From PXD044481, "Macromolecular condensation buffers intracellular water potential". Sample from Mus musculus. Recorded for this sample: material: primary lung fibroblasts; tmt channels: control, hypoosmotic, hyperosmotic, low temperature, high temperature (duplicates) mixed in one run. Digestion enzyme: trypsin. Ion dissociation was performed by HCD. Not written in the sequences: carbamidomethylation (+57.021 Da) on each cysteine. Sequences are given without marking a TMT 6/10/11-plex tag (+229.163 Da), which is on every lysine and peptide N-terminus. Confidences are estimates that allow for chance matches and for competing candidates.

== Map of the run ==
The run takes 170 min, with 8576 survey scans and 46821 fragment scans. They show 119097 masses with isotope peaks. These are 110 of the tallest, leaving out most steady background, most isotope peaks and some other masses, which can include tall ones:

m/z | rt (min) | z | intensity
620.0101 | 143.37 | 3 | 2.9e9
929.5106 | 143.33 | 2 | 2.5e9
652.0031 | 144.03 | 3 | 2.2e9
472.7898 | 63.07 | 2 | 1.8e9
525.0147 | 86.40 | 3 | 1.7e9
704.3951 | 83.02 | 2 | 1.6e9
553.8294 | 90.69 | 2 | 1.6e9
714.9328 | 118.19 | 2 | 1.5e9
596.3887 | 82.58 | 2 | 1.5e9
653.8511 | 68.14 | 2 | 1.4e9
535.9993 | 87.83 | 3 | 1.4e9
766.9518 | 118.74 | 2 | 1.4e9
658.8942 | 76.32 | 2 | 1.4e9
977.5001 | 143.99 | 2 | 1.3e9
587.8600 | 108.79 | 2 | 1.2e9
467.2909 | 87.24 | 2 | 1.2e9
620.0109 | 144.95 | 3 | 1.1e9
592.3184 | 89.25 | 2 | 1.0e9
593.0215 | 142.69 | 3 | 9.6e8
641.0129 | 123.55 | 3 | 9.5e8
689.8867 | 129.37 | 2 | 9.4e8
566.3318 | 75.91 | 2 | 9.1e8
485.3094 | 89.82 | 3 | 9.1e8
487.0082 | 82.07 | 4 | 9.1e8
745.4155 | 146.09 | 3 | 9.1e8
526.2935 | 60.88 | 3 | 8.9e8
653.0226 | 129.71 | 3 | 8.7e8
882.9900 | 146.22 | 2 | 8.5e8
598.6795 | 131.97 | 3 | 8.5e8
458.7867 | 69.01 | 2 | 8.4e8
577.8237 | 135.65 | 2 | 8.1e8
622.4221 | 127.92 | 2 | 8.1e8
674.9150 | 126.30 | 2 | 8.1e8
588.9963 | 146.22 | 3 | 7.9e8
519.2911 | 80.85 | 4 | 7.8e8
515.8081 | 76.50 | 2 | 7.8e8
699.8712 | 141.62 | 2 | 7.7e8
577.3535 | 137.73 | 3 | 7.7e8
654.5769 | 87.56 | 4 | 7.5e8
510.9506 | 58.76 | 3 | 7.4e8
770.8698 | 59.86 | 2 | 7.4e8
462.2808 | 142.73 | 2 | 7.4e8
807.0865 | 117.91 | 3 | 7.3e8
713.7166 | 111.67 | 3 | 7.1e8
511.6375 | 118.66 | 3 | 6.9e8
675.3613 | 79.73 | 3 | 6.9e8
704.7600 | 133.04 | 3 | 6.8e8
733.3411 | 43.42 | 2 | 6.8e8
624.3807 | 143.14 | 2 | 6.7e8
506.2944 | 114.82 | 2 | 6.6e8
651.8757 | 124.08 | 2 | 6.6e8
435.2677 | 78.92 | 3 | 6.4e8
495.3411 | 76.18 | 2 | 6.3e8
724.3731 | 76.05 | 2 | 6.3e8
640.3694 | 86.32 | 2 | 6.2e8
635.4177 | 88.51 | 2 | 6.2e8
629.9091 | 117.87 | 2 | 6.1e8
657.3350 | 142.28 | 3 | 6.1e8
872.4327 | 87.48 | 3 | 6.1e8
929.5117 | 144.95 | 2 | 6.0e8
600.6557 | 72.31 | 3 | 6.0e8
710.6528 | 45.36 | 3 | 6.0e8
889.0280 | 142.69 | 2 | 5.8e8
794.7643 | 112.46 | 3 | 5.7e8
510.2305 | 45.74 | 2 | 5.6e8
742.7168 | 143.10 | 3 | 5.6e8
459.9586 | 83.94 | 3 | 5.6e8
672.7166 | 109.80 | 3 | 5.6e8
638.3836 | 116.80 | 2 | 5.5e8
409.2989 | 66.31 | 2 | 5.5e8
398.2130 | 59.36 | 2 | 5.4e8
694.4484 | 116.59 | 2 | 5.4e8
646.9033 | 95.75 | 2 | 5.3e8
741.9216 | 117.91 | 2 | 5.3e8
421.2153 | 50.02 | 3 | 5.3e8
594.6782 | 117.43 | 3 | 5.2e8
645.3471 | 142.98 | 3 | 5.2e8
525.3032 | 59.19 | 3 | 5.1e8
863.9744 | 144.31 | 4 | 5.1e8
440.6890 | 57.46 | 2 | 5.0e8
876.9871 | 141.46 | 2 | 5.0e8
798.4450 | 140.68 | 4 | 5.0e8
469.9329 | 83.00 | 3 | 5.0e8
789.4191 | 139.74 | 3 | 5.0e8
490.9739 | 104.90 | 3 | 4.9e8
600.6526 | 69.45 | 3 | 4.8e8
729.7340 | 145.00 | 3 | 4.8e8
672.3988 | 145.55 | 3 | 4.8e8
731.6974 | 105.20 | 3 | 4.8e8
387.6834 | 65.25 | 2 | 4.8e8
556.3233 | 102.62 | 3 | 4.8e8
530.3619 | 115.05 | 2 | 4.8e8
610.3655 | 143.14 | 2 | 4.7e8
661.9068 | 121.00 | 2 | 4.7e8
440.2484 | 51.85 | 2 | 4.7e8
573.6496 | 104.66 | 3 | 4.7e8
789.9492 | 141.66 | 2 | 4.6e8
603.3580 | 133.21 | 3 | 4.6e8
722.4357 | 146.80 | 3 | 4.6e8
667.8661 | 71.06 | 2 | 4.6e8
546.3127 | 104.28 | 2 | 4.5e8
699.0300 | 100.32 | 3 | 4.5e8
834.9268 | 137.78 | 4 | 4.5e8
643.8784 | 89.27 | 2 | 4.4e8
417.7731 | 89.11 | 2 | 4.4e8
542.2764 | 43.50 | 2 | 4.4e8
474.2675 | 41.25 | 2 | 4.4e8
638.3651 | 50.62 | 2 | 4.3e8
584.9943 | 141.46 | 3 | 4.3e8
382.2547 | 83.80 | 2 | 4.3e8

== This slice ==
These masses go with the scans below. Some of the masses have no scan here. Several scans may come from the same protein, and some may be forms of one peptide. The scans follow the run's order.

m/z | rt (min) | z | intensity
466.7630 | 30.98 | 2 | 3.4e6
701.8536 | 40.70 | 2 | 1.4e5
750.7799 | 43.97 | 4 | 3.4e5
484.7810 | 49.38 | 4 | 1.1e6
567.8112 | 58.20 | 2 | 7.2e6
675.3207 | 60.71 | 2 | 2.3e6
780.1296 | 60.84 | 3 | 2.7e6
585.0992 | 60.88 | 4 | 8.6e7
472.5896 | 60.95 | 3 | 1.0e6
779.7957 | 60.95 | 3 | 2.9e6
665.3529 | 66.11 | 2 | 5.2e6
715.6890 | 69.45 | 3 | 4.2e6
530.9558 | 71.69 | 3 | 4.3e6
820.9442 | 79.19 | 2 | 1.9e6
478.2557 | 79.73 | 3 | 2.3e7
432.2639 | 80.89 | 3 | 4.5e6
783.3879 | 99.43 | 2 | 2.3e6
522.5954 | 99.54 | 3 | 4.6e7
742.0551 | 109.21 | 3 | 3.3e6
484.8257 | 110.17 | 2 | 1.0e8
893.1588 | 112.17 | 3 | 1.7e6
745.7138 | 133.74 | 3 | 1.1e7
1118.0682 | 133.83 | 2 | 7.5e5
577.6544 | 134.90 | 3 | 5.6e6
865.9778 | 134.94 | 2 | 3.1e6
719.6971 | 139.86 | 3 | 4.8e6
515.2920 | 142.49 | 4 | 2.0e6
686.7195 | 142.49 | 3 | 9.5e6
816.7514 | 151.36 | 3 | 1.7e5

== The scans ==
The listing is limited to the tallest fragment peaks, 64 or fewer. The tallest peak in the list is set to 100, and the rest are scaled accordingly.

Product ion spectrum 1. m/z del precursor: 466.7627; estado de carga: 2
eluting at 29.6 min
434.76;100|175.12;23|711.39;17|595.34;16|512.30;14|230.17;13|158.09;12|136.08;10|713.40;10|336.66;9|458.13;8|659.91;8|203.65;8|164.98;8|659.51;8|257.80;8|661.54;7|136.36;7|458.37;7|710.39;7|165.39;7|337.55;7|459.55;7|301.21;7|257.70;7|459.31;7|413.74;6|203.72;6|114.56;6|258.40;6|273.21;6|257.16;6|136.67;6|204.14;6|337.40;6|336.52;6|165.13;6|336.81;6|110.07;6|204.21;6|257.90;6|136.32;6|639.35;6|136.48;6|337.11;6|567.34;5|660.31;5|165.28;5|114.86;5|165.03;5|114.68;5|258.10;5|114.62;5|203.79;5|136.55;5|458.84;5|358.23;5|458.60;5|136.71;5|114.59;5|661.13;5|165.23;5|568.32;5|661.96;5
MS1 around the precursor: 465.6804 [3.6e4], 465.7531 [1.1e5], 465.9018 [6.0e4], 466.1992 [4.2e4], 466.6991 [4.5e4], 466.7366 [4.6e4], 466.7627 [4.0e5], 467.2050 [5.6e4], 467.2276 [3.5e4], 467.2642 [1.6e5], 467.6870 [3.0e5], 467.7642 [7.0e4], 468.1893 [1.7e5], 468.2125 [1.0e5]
Peptide: AGPGM(+15.99)VR
P(correct): 90%
Annotated peaks: {"y1-NH3": 158.09, "y1": 175.12, "cleaved tag": 230.17, "y2-NH3": 257.16, "a1": 273.21, "b1": 301.21, "b2": 358.23, "parent-CH4SO++": 434.76, "b4": 512.30, "y6-CH4SO": 568.32, "b5-CH4SO": 595.34}

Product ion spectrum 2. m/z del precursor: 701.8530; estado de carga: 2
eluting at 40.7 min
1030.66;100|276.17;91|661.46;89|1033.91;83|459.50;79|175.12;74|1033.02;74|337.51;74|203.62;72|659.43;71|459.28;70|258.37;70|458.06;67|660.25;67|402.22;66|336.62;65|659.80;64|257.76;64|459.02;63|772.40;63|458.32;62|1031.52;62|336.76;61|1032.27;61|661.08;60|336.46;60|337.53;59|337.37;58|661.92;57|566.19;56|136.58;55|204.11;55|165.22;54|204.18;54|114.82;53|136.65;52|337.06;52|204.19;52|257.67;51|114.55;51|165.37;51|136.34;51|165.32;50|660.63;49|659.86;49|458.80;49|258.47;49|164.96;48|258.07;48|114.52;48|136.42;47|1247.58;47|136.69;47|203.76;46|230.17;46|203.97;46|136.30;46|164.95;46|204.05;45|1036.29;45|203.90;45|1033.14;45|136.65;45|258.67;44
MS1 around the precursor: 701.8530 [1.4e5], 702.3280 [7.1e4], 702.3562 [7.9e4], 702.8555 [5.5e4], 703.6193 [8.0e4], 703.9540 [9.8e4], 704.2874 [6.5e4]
Peptide: GDVEAAPEETR
P(correct): 45%
Annotated peaks: {"y1": 175.12, "cleaved tag": 230.17, "y2": 276.17, "b2": 402.22, "b6": 772.40}

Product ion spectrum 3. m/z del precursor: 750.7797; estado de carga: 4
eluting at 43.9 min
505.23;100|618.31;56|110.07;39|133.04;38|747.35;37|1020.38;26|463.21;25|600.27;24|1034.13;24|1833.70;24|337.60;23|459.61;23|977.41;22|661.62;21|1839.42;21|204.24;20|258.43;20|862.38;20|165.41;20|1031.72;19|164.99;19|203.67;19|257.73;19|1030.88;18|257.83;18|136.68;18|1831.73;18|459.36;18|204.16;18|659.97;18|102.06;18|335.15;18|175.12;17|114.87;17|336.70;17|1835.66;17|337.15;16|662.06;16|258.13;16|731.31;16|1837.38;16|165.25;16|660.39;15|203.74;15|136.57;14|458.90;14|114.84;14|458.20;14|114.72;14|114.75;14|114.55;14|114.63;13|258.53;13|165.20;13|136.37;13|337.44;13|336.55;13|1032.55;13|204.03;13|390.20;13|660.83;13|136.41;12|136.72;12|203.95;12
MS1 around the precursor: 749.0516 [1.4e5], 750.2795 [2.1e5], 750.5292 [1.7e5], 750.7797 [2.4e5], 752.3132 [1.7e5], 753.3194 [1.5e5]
Peptide: CDLEDDCGDNSDESHCEMHQCR selected as M+2
P(correct): 98%
Annotated peaks: {"imm. E": 102.06, "imm. H": 110.07, "imm. C(cam)": 133.04, "y1": 175.12, "y2": 335.15, "b1": 390.20, "y3": 463.21, "b2": 505.23, "y4": 600.27, "b3": 618.31, "y5": 731.31, "b4": 747.35, "b5": 862.38, "b6": 977.41, "y7": 1020.38}

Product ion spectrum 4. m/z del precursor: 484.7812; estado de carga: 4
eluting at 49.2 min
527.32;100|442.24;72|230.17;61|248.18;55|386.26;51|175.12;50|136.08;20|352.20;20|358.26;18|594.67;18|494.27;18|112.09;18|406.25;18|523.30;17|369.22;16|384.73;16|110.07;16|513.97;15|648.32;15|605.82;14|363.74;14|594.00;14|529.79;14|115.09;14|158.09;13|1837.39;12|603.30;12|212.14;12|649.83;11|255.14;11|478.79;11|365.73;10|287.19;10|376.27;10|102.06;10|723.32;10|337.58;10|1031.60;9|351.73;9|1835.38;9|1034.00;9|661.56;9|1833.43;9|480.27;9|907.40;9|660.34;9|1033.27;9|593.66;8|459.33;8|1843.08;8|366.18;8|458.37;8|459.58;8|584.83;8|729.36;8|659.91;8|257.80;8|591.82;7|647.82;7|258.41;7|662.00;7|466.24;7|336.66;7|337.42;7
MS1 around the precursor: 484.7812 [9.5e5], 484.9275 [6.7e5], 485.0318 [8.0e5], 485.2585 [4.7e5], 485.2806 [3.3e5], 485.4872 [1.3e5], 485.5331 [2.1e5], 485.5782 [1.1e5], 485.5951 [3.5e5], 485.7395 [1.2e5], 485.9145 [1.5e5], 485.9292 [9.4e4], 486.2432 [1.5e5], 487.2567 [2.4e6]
Peptide: GVPERDPTEKPPR
P(correct): 99%
Annotated peaks: {"imm. E": 102.06, "imm. R-NH3": 112.09, "y1-NH3": 158.09, "y1": 175.12, "cleaved tag": 230.17, "y2-NH3": 255.14, "b1": 287.19, "y3-NH3": 352.20, "a2": 358.26, "y4++": 363.74, "y3": 369.22, "b5++": 384.73, "b2": 386.26, "b6++": 442.24, "y6++": 478.79, "b10+++": 523.30, "y7++": 527.32, "y8++": 584.83, "b9++": 605.82}

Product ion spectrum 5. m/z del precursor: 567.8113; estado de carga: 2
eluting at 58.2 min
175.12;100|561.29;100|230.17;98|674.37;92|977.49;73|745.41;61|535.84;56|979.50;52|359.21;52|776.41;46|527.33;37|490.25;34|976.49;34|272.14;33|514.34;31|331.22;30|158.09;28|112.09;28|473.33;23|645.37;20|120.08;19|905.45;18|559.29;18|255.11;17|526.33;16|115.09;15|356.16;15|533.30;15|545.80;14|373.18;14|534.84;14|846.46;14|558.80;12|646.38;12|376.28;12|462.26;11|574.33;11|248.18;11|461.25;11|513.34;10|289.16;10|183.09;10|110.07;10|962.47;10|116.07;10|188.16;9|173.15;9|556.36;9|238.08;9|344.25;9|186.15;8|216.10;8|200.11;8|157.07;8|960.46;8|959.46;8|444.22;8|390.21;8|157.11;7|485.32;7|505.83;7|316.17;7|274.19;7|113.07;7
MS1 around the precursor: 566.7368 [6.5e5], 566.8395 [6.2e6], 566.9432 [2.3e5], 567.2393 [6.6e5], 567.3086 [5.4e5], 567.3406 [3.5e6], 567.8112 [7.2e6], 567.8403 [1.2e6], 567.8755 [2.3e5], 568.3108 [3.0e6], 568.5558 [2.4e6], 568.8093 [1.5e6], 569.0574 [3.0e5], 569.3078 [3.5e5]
Peptide: EMALATNR
P(correct): 99%
Annotated peaks: {"imm. R-NH3": 112.09, "y1-H2O": 157.11, "y1-NH3": 158.09, "y1": 175.12, "TN internal": 216.10, "cleaved tag": 230.17, "y2-NH3": 272.14, "y2": 289.16, "MAL internal": 316.17, "a1": 331.22, "b1": 359.21, "y3-NH3": 373.18, "y3": 390.21, "y4-NH3": 444.22, "y4": 461.25, "a2": 462.26, "b2": 490.25, "a3": 533.30, "parent-H2O++": 558.80, "parent-NH3++": 559.29, "b3": 561.29, "y5": 574.33, "y6": 645.37, "a4": 646.38, "b4": 674.37, "b5": 745.41, "y7": 776.41, "b6": 846.46}

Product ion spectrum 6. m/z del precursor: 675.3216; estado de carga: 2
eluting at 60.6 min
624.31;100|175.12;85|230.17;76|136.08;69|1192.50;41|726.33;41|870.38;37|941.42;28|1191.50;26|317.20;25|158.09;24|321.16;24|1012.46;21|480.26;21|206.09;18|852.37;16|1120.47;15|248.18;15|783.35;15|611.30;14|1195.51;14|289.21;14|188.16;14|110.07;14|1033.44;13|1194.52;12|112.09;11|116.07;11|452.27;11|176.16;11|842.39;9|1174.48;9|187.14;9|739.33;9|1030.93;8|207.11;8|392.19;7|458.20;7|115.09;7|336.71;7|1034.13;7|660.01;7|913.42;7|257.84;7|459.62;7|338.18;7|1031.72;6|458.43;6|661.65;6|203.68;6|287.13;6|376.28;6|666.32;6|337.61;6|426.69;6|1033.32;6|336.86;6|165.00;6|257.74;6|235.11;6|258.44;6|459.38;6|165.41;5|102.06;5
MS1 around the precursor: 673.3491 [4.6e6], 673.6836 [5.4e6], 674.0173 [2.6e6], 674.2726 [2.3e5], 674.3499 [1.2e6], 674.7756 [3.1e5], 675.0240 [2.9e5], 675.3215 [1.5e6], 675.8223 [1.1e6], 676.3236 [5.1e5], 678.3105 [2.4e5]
Peptide: SYMDGSAAYR
P(correct): 99%
Annotated peaks: {"imm. R-NH3": 112.09, "imm. Y": 136.08, "y1-NH3": 158.09, "y1": 175.12, "AY-CO internal": 207.11, "cleaved tag": 230.17, "AY internal": 235.11, "GSAA internal": 287.13, "a1": 289.21, "b1": 317.20, "y2-NH3": 321.16, "y2": 338.18, "y3-NH3": 392.19, "a2": 452.27, "b2": 480.26, "b3": 611.30, "y6": 624.31, "parent-H2O++": 666.32, "b4": 726.33, "y7": 739.33, "b5": 783.35, "a6": 842.39, "b6-H2O": 852.37, "b6": 870.38, "a7": 913.42, "b7": 941.42, "b8": 1012.46, "y9": 1033.44}

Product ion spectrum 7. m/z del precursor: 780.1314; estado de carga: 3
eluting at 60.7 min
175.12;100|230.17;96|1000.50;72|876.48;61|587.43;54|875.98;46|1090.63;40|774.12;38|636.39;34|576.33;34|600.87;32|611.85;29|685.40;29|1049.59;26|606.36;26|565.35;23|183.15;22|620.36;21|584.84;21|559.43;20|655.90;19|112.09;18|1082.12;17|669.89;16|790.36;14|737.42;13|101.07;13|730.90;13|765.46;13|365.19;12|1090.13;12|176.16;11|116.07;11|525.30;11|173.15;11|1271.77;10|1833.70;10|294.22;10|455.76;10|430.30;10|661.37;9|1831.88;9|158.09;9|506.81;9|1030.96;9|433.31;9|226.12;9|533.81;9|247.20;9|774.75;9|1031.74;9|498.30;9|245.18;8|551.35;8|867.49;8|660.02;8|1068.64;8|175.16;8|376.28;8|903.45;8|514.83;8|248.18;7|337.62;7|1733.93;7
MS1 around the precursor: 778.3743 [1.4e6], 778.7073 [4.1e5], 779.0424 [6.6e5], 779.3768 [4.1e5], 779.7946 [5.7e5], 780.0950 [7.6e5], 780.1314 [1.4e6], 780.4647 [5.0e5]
Peptide: KPLGSSTAAPQRPIATQR selected as M+1
P(correct): 90%
Annotated peaks: {"imm. Q": 101.07, "imm. R-NH3": 112.09, "y1-NH3": 158.09, "y1": 175.12, "cleaved tag": 230.17, "b1++": 294.22, "b6++": 514.83, "y9-NH3++": 525.30, "y9++": 533.81, "a1": 559.43, "b7++": 565.35, "b1": 587.43, "b8++": 600.87, "b9++": 636.39, "y6": 685.40, "parent-NH3+++": 774.12, "y17++": 875.98, "y17++ 13C": 876.48, "y9-NH3": 1049.59, "b9": 1271.77, "y17-NH3": 1733.93}

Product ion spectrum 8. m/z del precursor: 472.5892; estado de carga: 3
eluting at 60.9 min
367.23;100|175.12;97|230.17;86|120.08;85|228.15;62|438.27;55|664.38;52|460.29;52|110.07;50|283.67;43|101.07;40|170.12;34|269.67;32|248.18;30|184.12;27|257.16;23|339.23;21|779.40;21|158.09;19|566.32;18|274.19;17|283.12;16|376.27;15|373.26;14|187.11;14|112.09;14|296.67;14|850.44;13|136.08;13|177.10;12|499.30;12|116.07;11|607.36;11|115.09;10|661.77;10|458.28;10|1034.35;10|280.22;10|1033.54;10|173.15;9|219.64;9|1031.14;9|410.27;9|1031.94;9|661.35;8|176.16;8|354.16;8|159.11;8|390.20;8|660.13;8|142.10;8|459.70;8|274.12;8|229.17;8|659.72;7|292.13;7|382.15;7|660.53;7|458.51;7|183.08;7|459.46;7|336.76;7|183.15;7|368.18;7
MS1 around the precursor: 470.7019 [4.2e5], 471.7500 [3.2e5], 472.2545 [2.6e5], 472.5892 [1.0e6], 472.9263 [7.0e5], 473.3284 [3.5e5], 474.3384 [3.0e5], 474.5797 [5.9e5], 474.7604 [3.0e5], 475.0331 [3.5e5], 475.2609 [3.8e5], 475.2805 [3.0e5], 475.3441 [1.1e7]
Peptide: HAQAN(+0.98)GFSVVR
P(correct): 99%
Annotated peaks: {"imm. Q": 101.07, "imm. H": 110.07, "imm. R-NH3": 112.09, "imm. F": 120.08, "y1-NH3": 158.09, "SV-CO internal": 159.11, "y1": 175.12, "b1++": 184.12, "SV internal": 187.11, "b2++": 219.64, "cleaved tag": 230.17, "y2-NH3": 257.16, "GFS-H2O internal": 274.12, "y2": 274.19, "b3++": 283.67, "GFS internal": 292.13, "a1": 339.23, "b1": 367.23, "b5-NH3++": 368.18, "y3": 373.26, "a2": 410.27, "b2": 438.27, "y4": 460.29, "b3": 566.32, "y5": 607.36, "y6": 664.38, "y7": 779.40, "y8": 850.44}

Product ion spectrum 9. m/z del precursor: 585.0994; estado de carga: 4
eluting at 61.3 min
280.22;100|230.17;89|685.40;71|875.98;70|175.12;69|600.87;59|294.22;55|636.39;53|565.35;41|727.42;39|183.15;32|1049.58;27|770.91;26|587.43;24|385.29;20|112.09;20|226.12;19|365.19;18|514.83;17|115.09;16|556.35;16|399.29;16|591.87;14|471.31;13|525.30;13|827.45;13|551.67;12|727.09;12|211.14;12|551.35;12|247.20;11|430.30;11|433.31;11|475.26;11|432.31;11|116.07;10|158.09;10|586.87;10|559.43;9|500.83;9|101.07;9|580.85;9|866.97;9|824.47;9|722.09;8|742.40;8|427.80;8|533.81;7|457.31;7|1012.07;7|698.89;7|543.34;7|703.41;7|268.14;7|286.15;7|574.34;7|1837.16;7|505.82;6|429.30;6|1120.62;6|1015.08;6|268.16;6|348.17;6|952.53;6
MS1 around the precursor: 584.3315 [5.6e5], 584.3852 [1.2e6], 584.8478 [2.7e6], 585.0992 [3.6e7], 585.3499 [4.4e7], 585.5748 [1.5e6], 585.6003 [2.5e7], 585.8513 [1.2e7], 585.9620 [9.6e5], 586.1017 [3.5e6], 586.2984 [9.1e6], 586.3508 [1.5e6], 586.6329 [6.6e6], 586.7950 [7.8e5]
Peptide: KPLGSSTAAPQRPIATQR
P(correct): 99%
Annotated peaks: {"imm. Q": 101.07, "imm. R-NH3": 112.09, "y1-NH3": 158.09, "y1": 175.12, "PL-CO internal": 183.15, "PL internal": 211.14, "PQ internal": 226.12, "cleaved tag": 230.17, "PLG internal": 268.16, "y2-NH3": 286.15, "b1++": 294.22, "b3++": 399.29, "b4++": 427.80, "b5++": 471.31, "y4": 475.26, "b6-H2O++": 505.82, "b6++": 514.83, "y9-NH3++": 525.30, "y9++": 533.81, "b12+++": 551.67, "b7-H2O++": 556.35, "a1": 559.43, "b7++": 565.35, "parent-NH3++++": 580.85, "b1": 587.43, "b8-H2O++": 591.87, "b8++": 600.87, "b9++": 636.39, "y6": 685.40, "y13++": 698.89, "y14++": 742.40, "y15++": 770.91, "y7-NH3": 824.47, "y16++": 827.45, "y17-H2O++": 866.97, "y17++": 875.98, "y8-NH3": 952.53, "y9-NH3": 1049.58, "y10-NH3": 1120.62}

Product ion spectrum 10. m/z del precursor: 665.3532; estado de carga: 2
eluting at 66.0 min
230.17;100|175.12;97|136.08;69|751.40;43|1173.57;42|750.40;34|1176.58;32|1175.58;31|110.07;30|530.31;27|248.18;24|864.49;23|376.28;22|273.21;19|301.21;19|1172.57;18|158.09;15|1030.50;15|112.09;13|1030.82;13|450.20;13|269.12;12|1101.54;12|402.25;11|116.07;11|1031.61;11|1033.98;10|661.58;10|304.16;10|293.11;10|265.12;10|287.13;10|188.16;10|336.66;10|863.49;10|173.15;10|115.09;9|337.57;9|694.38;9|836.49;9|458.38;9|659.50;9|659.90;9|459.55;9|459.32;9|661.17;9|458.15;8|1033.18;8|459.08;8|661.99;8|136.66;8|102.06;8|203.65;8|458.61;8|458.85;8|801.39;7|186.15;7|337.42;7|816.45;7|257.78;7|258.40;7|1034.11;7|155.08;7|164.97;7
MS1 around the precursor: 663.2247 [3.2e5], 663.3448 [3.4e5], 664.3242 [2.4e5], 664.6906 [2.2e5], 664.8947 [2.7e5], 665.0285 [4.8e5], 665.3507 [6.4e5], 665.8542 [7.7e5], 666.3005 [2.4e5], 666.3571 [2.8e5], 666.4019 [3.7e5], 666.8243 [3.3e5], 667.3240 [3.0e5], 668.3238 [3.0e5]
Peptide: ATQYGIYER
P(correct): 99%
Annotated peaks: {"imm. E": 102.06, "imm. R-NH3": 112.09, "imm. Y": 136.08, "y1-NH3": 158.09, "y1": 175.12, "cleaved tag": 230.17, "a1": 273.21, "y2-NH3": 287.13, "b1": 301.21, "y2": 304.16, "b2": 402.25, "y3-NH3": 450.20, "b3": 530.31, "b5": 750.40, "b6": 863.49}

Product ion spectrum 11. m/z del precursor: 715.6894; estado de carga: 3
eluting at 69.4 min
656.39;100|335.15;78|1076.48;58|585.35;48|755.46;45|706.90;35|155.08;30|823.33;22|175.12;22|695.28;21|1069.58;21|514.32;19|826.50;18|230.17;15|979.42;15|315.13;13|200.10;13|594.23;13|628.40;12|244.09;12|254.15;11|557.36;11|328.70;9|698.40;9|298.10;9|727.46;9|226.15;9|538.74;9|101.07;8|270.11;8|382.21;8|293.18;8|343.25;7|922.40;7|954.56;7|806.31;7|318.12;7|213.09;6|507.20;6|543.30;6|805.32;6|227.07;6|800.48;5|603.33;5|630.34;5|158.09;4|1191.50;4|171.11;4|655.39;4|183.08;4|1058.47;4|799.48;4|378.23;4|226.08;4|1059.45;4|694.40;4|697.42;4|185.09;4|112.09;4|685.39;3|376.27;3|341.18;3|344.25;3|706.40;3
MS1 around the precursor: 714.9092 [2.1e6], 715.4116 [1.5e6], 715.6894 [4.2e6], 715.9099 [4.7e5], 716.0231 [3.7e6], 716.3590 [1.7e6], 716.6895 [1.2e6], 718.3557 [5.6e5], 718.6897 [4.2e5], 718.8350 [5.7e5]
Peptide: LGNAAVAQDPGVQTSGDCR
P(correct): 99%
Annotated peaks: {"imm. Q": 101.07, "imm. R-NH3": 112.09, "PG internal": 155.08, "y1-NH3": 158.09, "AV internal": 171.11, "y1": 175.12, "DP-CO internal": 185.09, "AQ internal": 200.10, "DP internal": 213.09, "cleaved tag": 230.17, "QD internal": 244.09, "PGV internal": 254.15, "DPG internal": 270.11, "AQD internal": 315.13, "y2-NH3": 318.12, "y2": 335.15, "b1": 343.25, "PGVQ internal": 382.21, "y4": 507.20, "b3": 514.32, "y10++": 538.74, "a4": 557.36, "b4": 585.35, "y5": 594.23, "a5": 628.40, "b5": 656.39, "y6": 695.28, "a6": 727.46, "b6": 755.46, "y7-H2O": 805.32, "y7-NH3": 806.31, "y7": 823.33, "b7": 826.50, "y8": 922.40, "b8": 954.56, "y9": 979.42, "y10-H2O": 1058.47, "y10-NH3": 1059.45, "b9": 1069.58, "y10": 1076.48, "y11": 1191.50}

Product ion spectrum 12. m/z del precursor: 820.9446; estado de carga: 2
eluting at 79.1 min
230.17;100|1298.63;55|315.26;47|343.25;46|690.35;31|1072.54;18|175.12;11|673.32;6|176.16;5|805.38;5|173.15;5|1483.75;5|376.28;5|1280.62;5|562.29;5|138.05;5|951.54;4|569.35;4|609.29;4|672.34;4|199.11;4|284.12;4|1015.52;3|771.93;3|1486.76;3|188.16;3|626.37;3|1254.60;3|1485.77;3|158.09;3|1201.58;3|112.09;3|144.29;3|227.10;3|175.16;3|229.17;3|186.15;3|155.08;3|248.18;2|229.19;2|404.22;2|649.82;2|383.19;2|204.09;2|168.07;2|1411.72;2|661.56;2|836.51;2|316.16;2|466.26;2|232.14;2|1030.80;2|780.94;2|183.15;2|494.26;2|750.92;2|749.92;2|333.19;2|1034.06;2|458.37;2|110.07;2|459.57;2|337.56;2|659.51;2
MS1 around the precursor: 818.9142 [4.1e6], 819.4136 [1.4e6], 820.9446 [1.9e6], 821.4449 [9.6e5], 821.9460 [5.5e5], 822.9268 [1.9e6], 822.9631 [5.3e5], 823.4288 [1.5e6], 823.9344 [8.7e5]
Peptide: IPEGPIDQGTATGR
P(correct): 99%
Annotated peaks: {"imm. R-NH3": 112.09, "GP internal": 155.08, "y1-NH3": 158.09, "y1": 175.12, "PE-CO internal": 199.11, "PE internal": 227.10, "cleaved tag": 230.17, "y2": 232.14, "PEG internal": 284.12, "a1": 315.26, "y3-NH3": 316.16, "y3": 333.19, "b1": 343.25, "GPID internal": 383.19, "y4": 404.22, "PEGPI internal": 494.26, "y6": 562.29, "b3": 569.35, "PEGPID internal": 609.29, "b4": 626.37, "y13++": 649.82, "y7-H2O": 672.34, "y7-NH3": 673.32, "y7": 690.35, "y8": 805.38, "b6": 836.51, "b7": 951.54, "y10": 1015.52, "y11": 1072.54, "y12": 1201.58, "y13-H2O": 1280.62, "y13": 1298.63}

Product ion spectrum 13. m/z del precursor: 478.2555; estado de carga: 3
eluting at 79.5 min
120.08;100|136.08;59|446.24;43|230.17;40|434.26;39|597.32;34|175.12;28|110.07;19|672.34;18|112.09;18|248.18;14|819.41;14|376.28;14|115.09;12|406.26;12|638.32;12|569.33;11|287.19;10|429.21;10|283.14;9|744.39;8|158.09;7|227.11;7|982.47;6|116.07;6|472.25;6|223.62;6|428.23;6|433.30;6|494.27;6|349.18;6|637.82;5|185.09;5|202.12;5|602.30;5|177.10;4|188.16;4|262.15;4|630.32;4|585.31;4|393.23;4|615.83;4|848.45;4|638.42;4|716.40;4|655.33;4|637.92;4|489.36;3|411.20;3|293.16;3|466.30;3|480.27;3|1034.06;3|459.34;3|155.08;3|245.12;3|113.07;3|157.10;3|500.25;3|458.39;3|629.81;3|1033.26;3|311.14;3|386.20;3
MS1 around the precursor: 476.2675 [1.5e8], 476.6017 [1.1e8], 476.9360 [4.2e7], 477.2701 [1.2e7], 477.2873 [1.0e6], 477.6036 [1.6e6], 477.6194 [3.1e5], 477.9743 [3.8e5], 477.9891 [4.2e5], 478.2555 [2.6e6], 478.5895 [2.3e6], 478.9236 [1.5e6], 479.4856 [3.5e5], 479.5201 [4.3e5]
Peptide: GFYFSRPSSR
P(correct): 99%
Annotated peaks: {"imm. R-NH3": 112.09, "imm. F": 120.08, "imm. Y": 136.08, "PS-CO internal": 157.10, "y1-NH3": 158.09, "y1": 175.12, "PS internal": 185.09, "y4++": 223.62, "cleaved tag": 230.17, "y2-NH3": 245.12, "y2": 262.15, "FY-CO internal": 283.14, "b1": 287.19, "y5-NH3++": 293.16, "FY internal": 311.14, "y3": 349.18, "a2": 406.26, "y4-H2O": 428.23, "y4-NH3": 429.21, "b2": 434.26, "y4": 446.24, "parent-H2O+++": 472.25, "b6++": 494.27, "y8++": 500.25, "a3": 569.33, "y5-NH3": 585.31, "b3": 597.32, "y6-NH3": 672.34, "a4": 716.40, "b4": 744.39, "y7-NH3": 819.41, "y8-NH3": 982.47}

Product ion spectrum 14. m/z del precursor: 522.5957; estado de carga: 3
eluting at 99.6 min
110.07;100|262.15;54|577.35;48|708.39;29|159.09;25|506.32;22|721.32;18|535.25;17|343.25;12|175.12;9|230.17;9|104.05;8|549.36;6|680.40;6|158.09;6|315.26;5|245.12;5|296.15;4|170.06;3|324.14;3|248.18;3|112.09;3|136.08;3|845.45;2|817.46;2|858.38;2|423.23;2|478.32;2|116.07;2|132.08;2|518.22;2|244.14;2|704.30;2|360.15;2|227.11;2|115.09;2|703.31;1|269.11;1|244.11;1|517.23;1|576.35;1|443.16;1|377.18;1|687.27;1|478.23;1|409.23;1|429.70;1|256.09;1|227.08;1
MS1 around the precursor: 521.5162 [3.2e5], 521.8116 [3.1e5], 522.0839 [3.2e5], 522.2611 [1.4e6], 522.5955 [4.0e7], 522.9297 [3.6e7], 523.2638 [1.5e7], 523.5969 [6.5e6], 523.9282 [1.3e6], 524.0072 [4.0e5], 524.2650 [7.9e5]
Peptide: IYAMHWGTDSR
P(correct): 99%
Annotated peaks: {"imm. M": 104.05, "imm. H": 110.07, "imm. R-NH3": 112.09, "imm. Y": 136.08, "y1-NH3": 158.09, "imm. W": 159.09, "y1": 175.12, "cleaved tag": 230.17, "WG internal": 244.11, "y2-H2O": 244.14, "y2-NH3": 245.12, "y2": 262.15, "MH internal": 269.11, "HW-CO internal": 296.15, "a1": 315.26, "HW internal": 324.14, "b1": 343.25, "y3-NH3": 360.15, "y3": 377.18, "b5++": 423.23, "y7++": 429.70, "y4": 478.23, "a2": 478.32, "b2": 506.32, "y5-H2O": 517.23, "y5-NH3": 518.22, "y5": 535.25, "a3": 549.36, "b3": 577.35, "a4": 680.40, "y6-H2O": 703.31, "y6-NH3": 704.30, "b4": 708.39, "y6": 721.32, "a5": 817.46, "b5": 845.45, "y7": 858.38}

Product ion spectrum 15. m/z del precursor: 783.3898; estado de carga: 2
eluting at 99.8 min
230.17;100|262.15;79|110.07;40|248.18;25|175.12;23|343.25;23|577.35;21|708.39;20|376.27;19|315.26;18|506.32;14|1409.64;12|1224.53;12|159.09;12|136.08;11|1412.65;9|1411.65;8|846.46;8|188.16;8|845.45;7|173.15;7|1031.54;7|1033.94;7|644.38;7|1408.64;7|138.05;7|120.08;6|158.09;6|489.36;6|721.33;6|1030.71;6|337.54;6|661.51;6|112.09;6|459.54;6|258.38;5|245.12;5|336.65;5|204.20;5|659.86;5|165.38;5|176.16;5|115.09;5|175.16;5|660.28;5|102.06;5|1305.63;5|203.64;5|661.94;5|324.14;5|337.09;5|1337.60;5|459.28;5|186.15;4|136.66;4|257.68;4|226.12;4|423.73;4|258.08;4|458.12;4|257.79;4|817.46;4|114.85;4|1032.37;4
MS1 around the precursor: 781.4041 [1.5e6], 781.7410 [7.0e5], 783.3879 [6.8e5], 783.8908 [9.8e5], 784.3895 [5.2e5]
The same neutral mass as scan 14, in a different charge state and at about the same time. The peaks in common include scan 14's b1, b2, b3, b4, b5, y1, y2 and y6.
Peptide: IYAMHWGTDSR
P(correct): 99%
Annotated peaks: {"imm. H": 110.07, "imm. R-NH3": 112.09, "imm. Y": 136.08, "y1-NH3": 158.09, "imm. W": 159.09, "y1": 175.12, "cleaved tag": 230.17, "y2-NH3": 245.12, "y2": 262.15, "a1": 315.26, "HW internal": 324.14, "b1": 343.25, "b2": 506.32, "b3": 577.35, "b4": 708.39, "y6": 721.33, "a5": 817.46, "b5": 845.45, "b6": 1031.54}

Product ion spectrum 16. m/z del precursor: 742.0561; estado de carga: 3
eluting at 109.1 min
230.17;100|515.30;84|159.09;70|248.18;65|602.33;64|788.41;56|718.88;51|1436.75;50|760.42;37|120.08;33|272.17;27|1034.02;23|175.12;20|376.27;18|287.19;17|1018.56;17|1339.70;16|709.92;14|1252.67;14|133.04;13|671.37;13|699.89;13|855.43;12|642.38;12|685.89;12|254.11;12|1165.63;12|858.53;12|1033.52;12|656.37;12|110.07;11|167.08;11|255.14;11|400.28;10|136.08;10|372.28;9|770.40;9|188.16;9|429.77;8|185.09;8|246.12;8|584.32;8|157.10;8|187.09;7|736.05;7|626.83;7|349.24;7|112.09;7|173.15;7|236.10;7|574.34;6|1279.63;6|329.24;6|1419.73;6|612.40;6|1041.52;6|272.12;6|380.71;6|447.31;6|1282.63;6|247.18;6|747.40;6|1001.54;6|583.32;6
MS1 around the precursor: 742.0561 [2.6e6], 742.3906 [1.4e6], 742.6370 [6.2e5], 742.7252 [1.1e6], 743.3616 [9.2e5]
Peptide: GLDSWPSSFCTQKPR
P(correct): 99%
Annotated peaks: {"imm. R-NH3": 112.09, "imm. F": 120.08, "imm. C(cam)": 133.04, "PS-CO internal": 157.10, "imm. W": 159.09, "PS-H2O internal": 167.08, "y1": 175.12, "PS internal": 185.09, "cleaved tag": 230.17, "PSS-H2O internal": 254.11, "y2-NH3": 255.14, "PSS internal": 272.12, "y2": 272.17, "b1": 287.19, "a2": 372.28, "b2": 400.28, "y5++": 429.77, "b3": 515.30, "a4": 574.34, "y7++": 583.32, "b4-H2O": 584.32, "b4": 602.33, "y3-NH3": 612.40, "y8++": 626.83, "y10++": 718.88, "parent-H2O+++": 736.05, "CTQK internal": 747.40, "a5": 760.42, "b5-H2O": 770.40, "b5": 788.41, "y12++": 855.43, "y5": 858.53, "y6-NH3": 1001.54, "y6": 1018.56, "b8-H2O": 1041.52, "y7": 1165.63, "y8": 1252.67, "y9": 1339.70, "y10-NH3": 1419.73, "y10": 1436.75}

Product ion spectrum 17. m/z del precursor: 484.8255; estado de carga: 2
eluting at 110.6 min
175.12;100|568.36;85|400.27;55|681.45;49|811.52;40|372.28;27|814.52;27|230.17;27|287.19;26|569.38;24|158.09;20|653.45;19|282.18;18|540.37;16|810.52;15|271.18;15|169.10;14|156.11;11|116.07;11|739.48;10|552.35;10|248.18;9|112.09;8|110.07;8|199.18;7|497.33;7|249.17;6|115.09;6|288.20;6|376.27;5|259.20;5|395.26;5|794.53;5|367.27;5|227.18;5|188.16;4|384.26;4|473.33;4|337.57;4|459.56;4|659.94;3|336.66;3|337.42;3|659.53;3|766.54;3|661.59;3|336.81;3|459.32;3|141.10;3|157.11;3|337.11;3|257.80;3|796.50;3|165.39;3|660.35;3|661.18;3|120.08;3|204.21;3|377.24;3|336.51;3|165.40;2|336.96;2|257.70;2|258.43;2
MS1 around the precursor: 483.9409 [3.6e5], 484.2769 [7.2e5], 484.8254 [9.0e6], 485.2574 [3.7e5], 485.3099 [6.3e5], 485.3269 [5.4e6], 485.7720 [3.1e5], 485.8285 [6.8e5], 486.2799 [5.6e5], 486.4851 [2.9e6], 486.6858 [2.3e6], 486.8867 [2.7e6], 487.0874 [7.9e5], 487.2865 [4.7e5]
Peptide: GLPALLR
P(correct): 50%
Also possible: GIPALLR [50%]
These differ only by I and L, which have the same mass.
Annotated peaks, taking the likeliest candidate: {"imm. R-NH3": 112.09, "PA-CO internal": 141.10, "y1-H2O": 157.11, "y1-NH3": 158.09, "PA internal": 169.10, "y1": 175.12, "LL-CO internal": 199.18, "LL internal": 227.18, "cleaved tag": 230.17, "a1": 259.20, "y2-NH3": 271.18, "LPA internal": 282.18, "b1": 287.19, "y2": 288.20, "a2": 372.28, "y3-NH3": 384.26, "LPAL internal": 395.26, "b2": 400.27, "b3": 497.33, "a4": 540.37, "y5-NH3": 552.35, "b4": 568.36, "y5": 569.38, "a5": 653.45, "b5": 681.45, "a6": 766.54, "b6": 794.53}

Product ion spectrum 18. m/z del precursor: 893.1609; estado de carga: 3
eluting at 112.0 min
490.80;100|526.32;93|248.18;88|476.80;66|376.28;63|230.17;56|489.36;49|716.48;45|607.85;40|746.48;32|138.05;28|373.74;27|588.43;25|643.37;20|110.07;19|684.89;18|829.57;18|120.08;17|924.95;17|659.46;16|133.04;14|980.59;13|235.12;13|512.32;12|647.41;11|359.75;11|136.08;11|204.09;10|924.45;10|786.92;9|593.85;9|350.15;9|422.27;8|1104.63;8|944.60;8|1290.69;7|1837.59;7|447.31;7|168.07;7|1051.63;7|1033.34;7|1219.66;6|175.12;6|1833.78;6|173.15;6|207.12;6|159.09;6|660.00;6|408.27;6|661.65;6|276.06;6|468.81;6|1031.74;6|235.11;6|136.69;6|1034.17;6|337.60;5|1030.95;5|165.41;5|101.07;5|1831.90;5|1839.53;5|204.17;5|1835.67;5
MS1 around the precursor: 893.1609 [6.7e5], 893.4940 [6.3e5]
Peptide: no confident match

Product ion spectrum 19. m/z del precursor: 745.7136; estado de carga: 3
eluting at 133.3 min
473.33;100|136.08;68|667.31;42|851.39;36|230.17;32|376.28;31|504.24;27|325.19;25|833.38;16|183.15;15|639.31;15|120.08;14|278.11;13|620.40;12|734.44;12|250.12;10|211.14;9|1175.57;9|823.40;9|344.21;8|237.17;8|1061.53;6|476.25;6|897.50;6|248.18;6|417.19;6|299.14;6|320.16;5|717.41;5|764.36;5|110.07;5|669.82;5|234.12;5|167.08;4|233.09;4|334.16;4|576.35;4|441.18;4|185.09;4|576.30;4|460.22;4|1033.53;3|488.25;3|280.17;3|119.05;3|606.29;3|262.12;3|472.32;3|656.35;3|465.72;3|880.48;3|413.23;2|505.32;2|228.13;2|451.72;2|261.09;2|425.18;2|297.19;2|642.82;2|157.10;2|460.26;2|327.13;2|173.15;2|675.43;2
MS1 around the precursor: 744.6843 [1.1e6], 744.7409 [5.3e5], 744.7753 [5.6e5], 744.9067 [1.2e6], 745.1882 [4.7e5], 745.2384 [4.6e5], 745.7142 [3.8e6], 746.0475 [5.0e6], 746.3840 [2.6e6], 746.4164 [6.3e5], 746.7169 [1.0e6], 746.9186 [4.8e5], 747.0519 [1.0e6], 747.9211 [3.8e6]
Peptide: NCYPSPLNYYNFPK
P(correct): 99%
Annotated peaks: {"imm. F": 120.08, "imm. Y": 136.08, "PS-CO internal": 157.10, "PS-H2O internal": 167.08, "PL-CO internal": 183.15, "PS internal": 185.09, "PL internal": 211.14, "LN internal": 228.13, "cleaved tag": 230.17, "NF-CO internal": 234.12, "y2++": 237.17, "NY-CO internal": 250.12, "NF internal": 262.12, "NY internal": 278.11, "YY-CO internal": 299.14, "PLN internal": 325.19, "YY internal": 327.13, "b1": 344.21, "y1": 376.28, "YNF internal": 425.18, "NYY internal": 441.18, "y2": 473.33, "a2": 476.25, "PLNY internal": 488.25, "b2": 504.24, "y3": 620.40, "a3": 639.31, "b3": 667.31, "y4-NH3": 717.41, "y4": 734.44, "b4": 764.36, "a5": 823.40, "b5-H2O": 833.38, "b5": 851.39, "y5-NH3": 880.48, "y5": 897.50, "a7": 1033.53, "b7": 1061.53, "b8": 1175.57}

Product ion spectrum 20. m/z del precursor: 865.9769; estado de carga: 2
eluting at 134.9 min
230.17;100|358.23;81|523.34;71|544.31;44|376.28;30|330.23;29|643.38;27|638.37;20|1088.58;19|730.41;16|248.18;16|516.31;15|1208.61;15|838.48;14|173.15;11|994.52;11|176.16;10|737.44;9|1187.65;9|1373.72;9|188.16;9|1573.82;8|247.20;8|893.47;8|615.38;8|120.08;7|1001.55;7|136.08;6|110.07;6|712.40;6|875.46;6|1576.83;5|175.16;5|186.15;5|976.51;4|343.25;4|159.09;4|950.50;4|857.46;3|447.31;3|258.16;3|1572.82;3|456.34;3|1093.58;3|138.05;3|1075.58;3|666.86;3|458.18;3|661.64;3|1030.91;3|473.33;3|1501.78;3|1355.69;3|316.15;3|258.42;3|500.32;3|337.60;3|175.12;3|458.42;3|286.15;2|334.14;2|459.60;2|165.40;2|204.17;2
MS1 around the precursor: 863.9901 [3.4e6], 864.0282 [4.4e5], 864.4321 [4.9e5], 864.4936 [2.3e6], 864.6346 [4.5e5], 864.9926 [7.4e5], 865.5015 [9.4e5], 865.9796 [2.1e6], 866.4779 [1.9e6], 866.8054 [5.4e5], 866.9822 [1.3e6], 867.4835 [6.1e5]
Peptide: QWVSYTVDFK
P(correct): 99%
Annotated peaks: {"imm. F": 120.08, "imm. Y": 136.08, "imm. W": 159.09, "cleaved tag": 230.17, "WV-CO internal": 258.16, "WV internal": 286.15, "TVD internal": 316.15, "a1": 330.23, "b1": 358.23, "y1": 376.28, "a2": 516.31, "y2": 523.34, "b2": 544.31, "a3": 615.38, "y3": 638.37, "b3": 643.38, "b4-H2O": 712.40, "b4": 730.41, "y4": 737.44, "y5": 838.48, "parent-NH3++": 857.46, "b5-H2O": 875.46, "b5": 893.47, "b6-H2O": 976.51, "b6": 994.52, "y6": 1001.55, "b7-H2O": 1075.58, "y7": 1088.58, "b7": 1093.58, "y8": 1187.65, "b8": 1208.61, "b9": 1355.69, "y9": 1373.72}

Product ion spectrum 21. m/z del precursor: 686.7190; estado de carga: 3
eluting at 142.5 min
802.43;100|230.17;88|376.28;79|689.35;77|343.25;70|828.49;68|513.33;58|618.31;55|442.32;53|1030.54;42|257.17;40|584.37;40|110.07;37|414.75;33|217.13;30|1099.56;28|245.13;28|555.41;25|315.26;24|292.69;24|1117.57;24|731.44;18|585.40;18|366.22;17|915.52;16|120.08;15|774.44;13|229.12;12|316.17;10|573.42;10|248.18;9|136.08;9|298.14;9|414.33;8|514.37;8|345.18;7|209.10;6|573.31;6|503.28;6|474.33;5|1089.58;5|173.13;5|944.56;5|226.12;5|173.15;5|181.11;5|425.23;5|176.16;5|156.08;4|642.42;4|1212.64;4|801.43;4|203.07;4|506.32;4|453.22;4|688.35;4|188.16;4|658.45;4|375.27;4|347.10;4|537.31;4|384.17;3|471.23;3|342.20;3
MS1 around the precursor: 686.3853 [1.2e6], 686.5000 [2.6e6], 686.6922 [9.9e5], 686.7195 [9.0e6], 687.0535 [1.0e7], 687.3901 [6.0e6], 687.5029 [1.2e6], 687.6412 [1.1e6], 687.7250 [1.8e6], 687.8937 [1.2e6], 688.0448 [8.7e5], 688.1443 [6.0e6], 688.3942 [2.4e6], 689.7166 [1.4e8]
Peptide: LCDALIDSIPFAHK
P(correct): 99%
Annotated peaks: {"imm. H": 110.07, "imm. F": 120.08, "AH-CO internal": 181.11, "DS internal": 203.07, "AH internal": 209.10, "PF-CO internal": 217.13, "ID internal": 229.12, "cleaved tag": 230.17, "PF internal": 245.13, "y2++": 257.17, "y3++": 292.69, "a1": 315.26, "PFA internal": 316.17, "LID internal": 342.20, "b1": 343.25, "CDA internal": 347.10, "y4++": 366.22, "y1": 376.28, "y5++": 414.75, "PFAH internal": 453.22, "b2": 503.28, "y2": 513.33, "y3": 584.37, "b3": 618.31, "b4": 689.35, "y4": 731.44, "a5": 774.44, "b5": 802.43, "y5": 828.49, "b6": 915.52, "b7": 1030.54, "a8": 1089.58, "b8-H2O": 1099.56, "b8": 1117.57, "b9-H2O": 1212.64}

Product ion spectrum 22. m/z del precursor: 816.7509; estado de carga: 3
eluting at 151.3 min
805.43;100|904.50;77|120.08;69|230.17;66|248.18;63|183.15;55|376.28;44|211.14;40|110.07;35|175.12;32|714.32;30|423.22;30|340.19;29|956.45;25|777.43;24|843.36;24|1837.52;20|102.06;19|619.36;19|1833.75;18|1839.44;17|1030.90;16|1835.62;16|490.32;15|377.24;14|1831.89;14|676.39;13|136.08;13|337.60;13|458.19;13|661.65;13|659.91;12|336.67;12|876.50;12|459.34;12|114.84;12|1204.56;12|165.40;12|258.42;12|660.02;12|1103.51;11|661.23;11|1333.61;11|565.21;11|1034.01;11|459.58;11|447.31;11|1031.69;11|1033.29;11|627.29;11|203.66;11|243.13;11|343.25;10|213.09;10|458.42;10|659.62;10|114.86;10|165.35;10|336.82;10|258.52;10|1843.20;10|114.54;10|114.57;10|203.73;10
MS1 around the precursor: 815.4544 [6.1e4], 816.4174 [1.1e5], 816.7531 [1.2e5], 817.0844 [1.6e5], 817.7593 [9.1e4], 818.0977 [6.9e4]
Peptide: FLEGEVPLETFLESFSSMR selected as M+1
P(correct): 99%
Annotated peaks: {"imm. E": 102.06, "imm. F": 120.08, "y1": 175.12, "cleaved tag": 230.17, "PLE internal": 340.19, "b1": 377.24, "b2": 490.32, "b3": 619.36, "y5": 627.29, "b4": 676.39, "y6": 714.32, "a5": 777.43, "b5": 805.43, "y7": 843.36, "a6": 876.50, "b6": 904.50, "y8": 956.45, "y9": 1103.51, "y10": 1204.56, "y11": 1333.61}

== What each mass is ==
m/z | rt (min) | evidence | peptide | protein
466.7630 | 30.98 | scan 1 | AGPGM(+15.99)VR | Mapre1
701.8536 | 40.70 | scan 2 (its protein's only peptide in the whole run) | GDVEAAPEETR (only a guess) | Recql4, if the peptide is right (rests on one peptide)
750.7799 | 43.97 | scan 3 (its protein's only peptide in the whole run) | CDLEDDCGDNSDESHCEMHQCR selected as M+2 | Sorl1 (rests on one peptide)
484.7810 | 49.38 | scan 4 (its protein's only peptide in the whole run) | GVPERDPTEKPPR | Znf622 (rests on one peptide)
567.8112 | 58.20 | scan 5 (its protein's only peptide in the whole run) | EMALATNR | Vps37c (rests on one peptide)
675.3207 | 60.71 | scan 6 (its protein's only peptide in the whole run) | SYMDGSAAYR | Sorl1 (rests on one peptide)
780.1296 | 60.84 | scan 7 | KPLGSSTAAPQRPIATQR selected as M+1 | Mapre1
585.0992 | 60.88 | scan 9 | KPLGSSTAAPQRPIATQR | Mapre1
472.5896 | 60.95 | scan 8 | HAQAN(+0.98)GFSVVR | Metap1
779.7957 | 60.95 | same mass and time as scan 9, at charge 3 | KPLGSSTAAPQRPIATQR | Mapre1
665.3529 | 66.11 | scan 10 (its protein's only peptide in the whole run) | ATQYGIYER | Zdhhc17 (rests on one peptide)
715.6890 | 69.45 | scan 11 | LGNAAVAQDPGVQTSGDCR | Tut7
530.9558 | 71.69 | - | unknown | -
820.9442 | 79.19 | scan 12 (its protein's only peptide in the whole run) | IPEGPIDQGTATGR | Fut8 (rests on one peptide)
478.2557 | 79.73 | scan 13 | GFYFSRPSSR | Igf2
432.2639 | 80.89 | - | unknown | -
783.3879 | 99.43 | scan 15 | IYAMHWGTDSR | Gnb1 (or a close relative)
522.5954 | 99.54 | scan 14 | IYAMHWGTDSR | Gnb1 (or a close relative)
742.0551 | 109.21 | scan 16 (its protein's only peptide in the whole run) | GLDSWPSSFCTQKPR | Rb1cc1 (rests on one peptide)
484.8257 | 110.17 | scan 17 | GLPALLR (I or L uncertain) | Igf2 (or a close relative)
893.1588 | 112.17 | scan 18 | unknown | -
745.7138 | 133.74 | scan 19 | NCYPSPLNYYNFPK | Metap1
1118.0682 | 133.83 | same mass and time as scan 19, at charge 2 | NCYPSPLNYYNFPK | Metap1
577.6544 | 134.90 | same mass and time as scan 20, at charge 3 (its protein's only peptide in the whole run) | QWVSYTVDFK | Sort1 (rests on one peptide)
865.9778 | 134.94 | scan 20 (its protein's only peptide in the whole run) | QWVSYTVDFK | Sort1 (rests on one peptide)
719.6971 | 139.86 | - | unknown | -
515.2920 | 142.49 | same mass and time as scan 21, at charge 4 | LCDALIDSIPFAHK | Tut7
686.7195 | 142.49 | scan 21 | LCDALIDSIPFAHK | Tut7
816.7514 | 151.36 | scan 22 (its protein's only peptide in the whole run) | FLEGEVPLETFLESFSSMR selected as M+1 | Vps37c (rests on one peptide)

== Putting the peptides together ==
- Scans 1, 7 and 9: 2 peptides of Microtubule-associated protein RP/EB family member 1 (Mapre1, Q61166). These scans cover residues 151-168 and 175-181 of its 268 residues.
- Scans 3 and 6: 2 peptides of Sortilin-related receptor (Sorl1, O88307). These scans cover residues 905-914 and 1138-1159 of its 2215 residues.
- Scans 5 and 22: 2 peptides of Vacuolar protein sorting-associated protein 37C (Vps37c, Q8R105). These scans cover residues 40-47 and 122-140 of its 352 residues.
- Scans 8 and 19: 2 peptides of Methionine aminopeptidase 1 (Metap1, Q8BP48). These scans cover residues 178-191 and 279-289 of its 386 residues.
- Scans 11 and 21: 2 peptides of Terminal uridylyltransferase 7 (Tut7, Q5BLK4). These scans cover residues 248-261 and 672-690 of its 1491 residues.
- Scans 13 and 17: 2 peptides of Insulin-like growth factor 2 (Igf2, P09535). These scans cover residues 49-58 and 129-135 of its 180 residues. 1 of the peptides could also come from a close relative.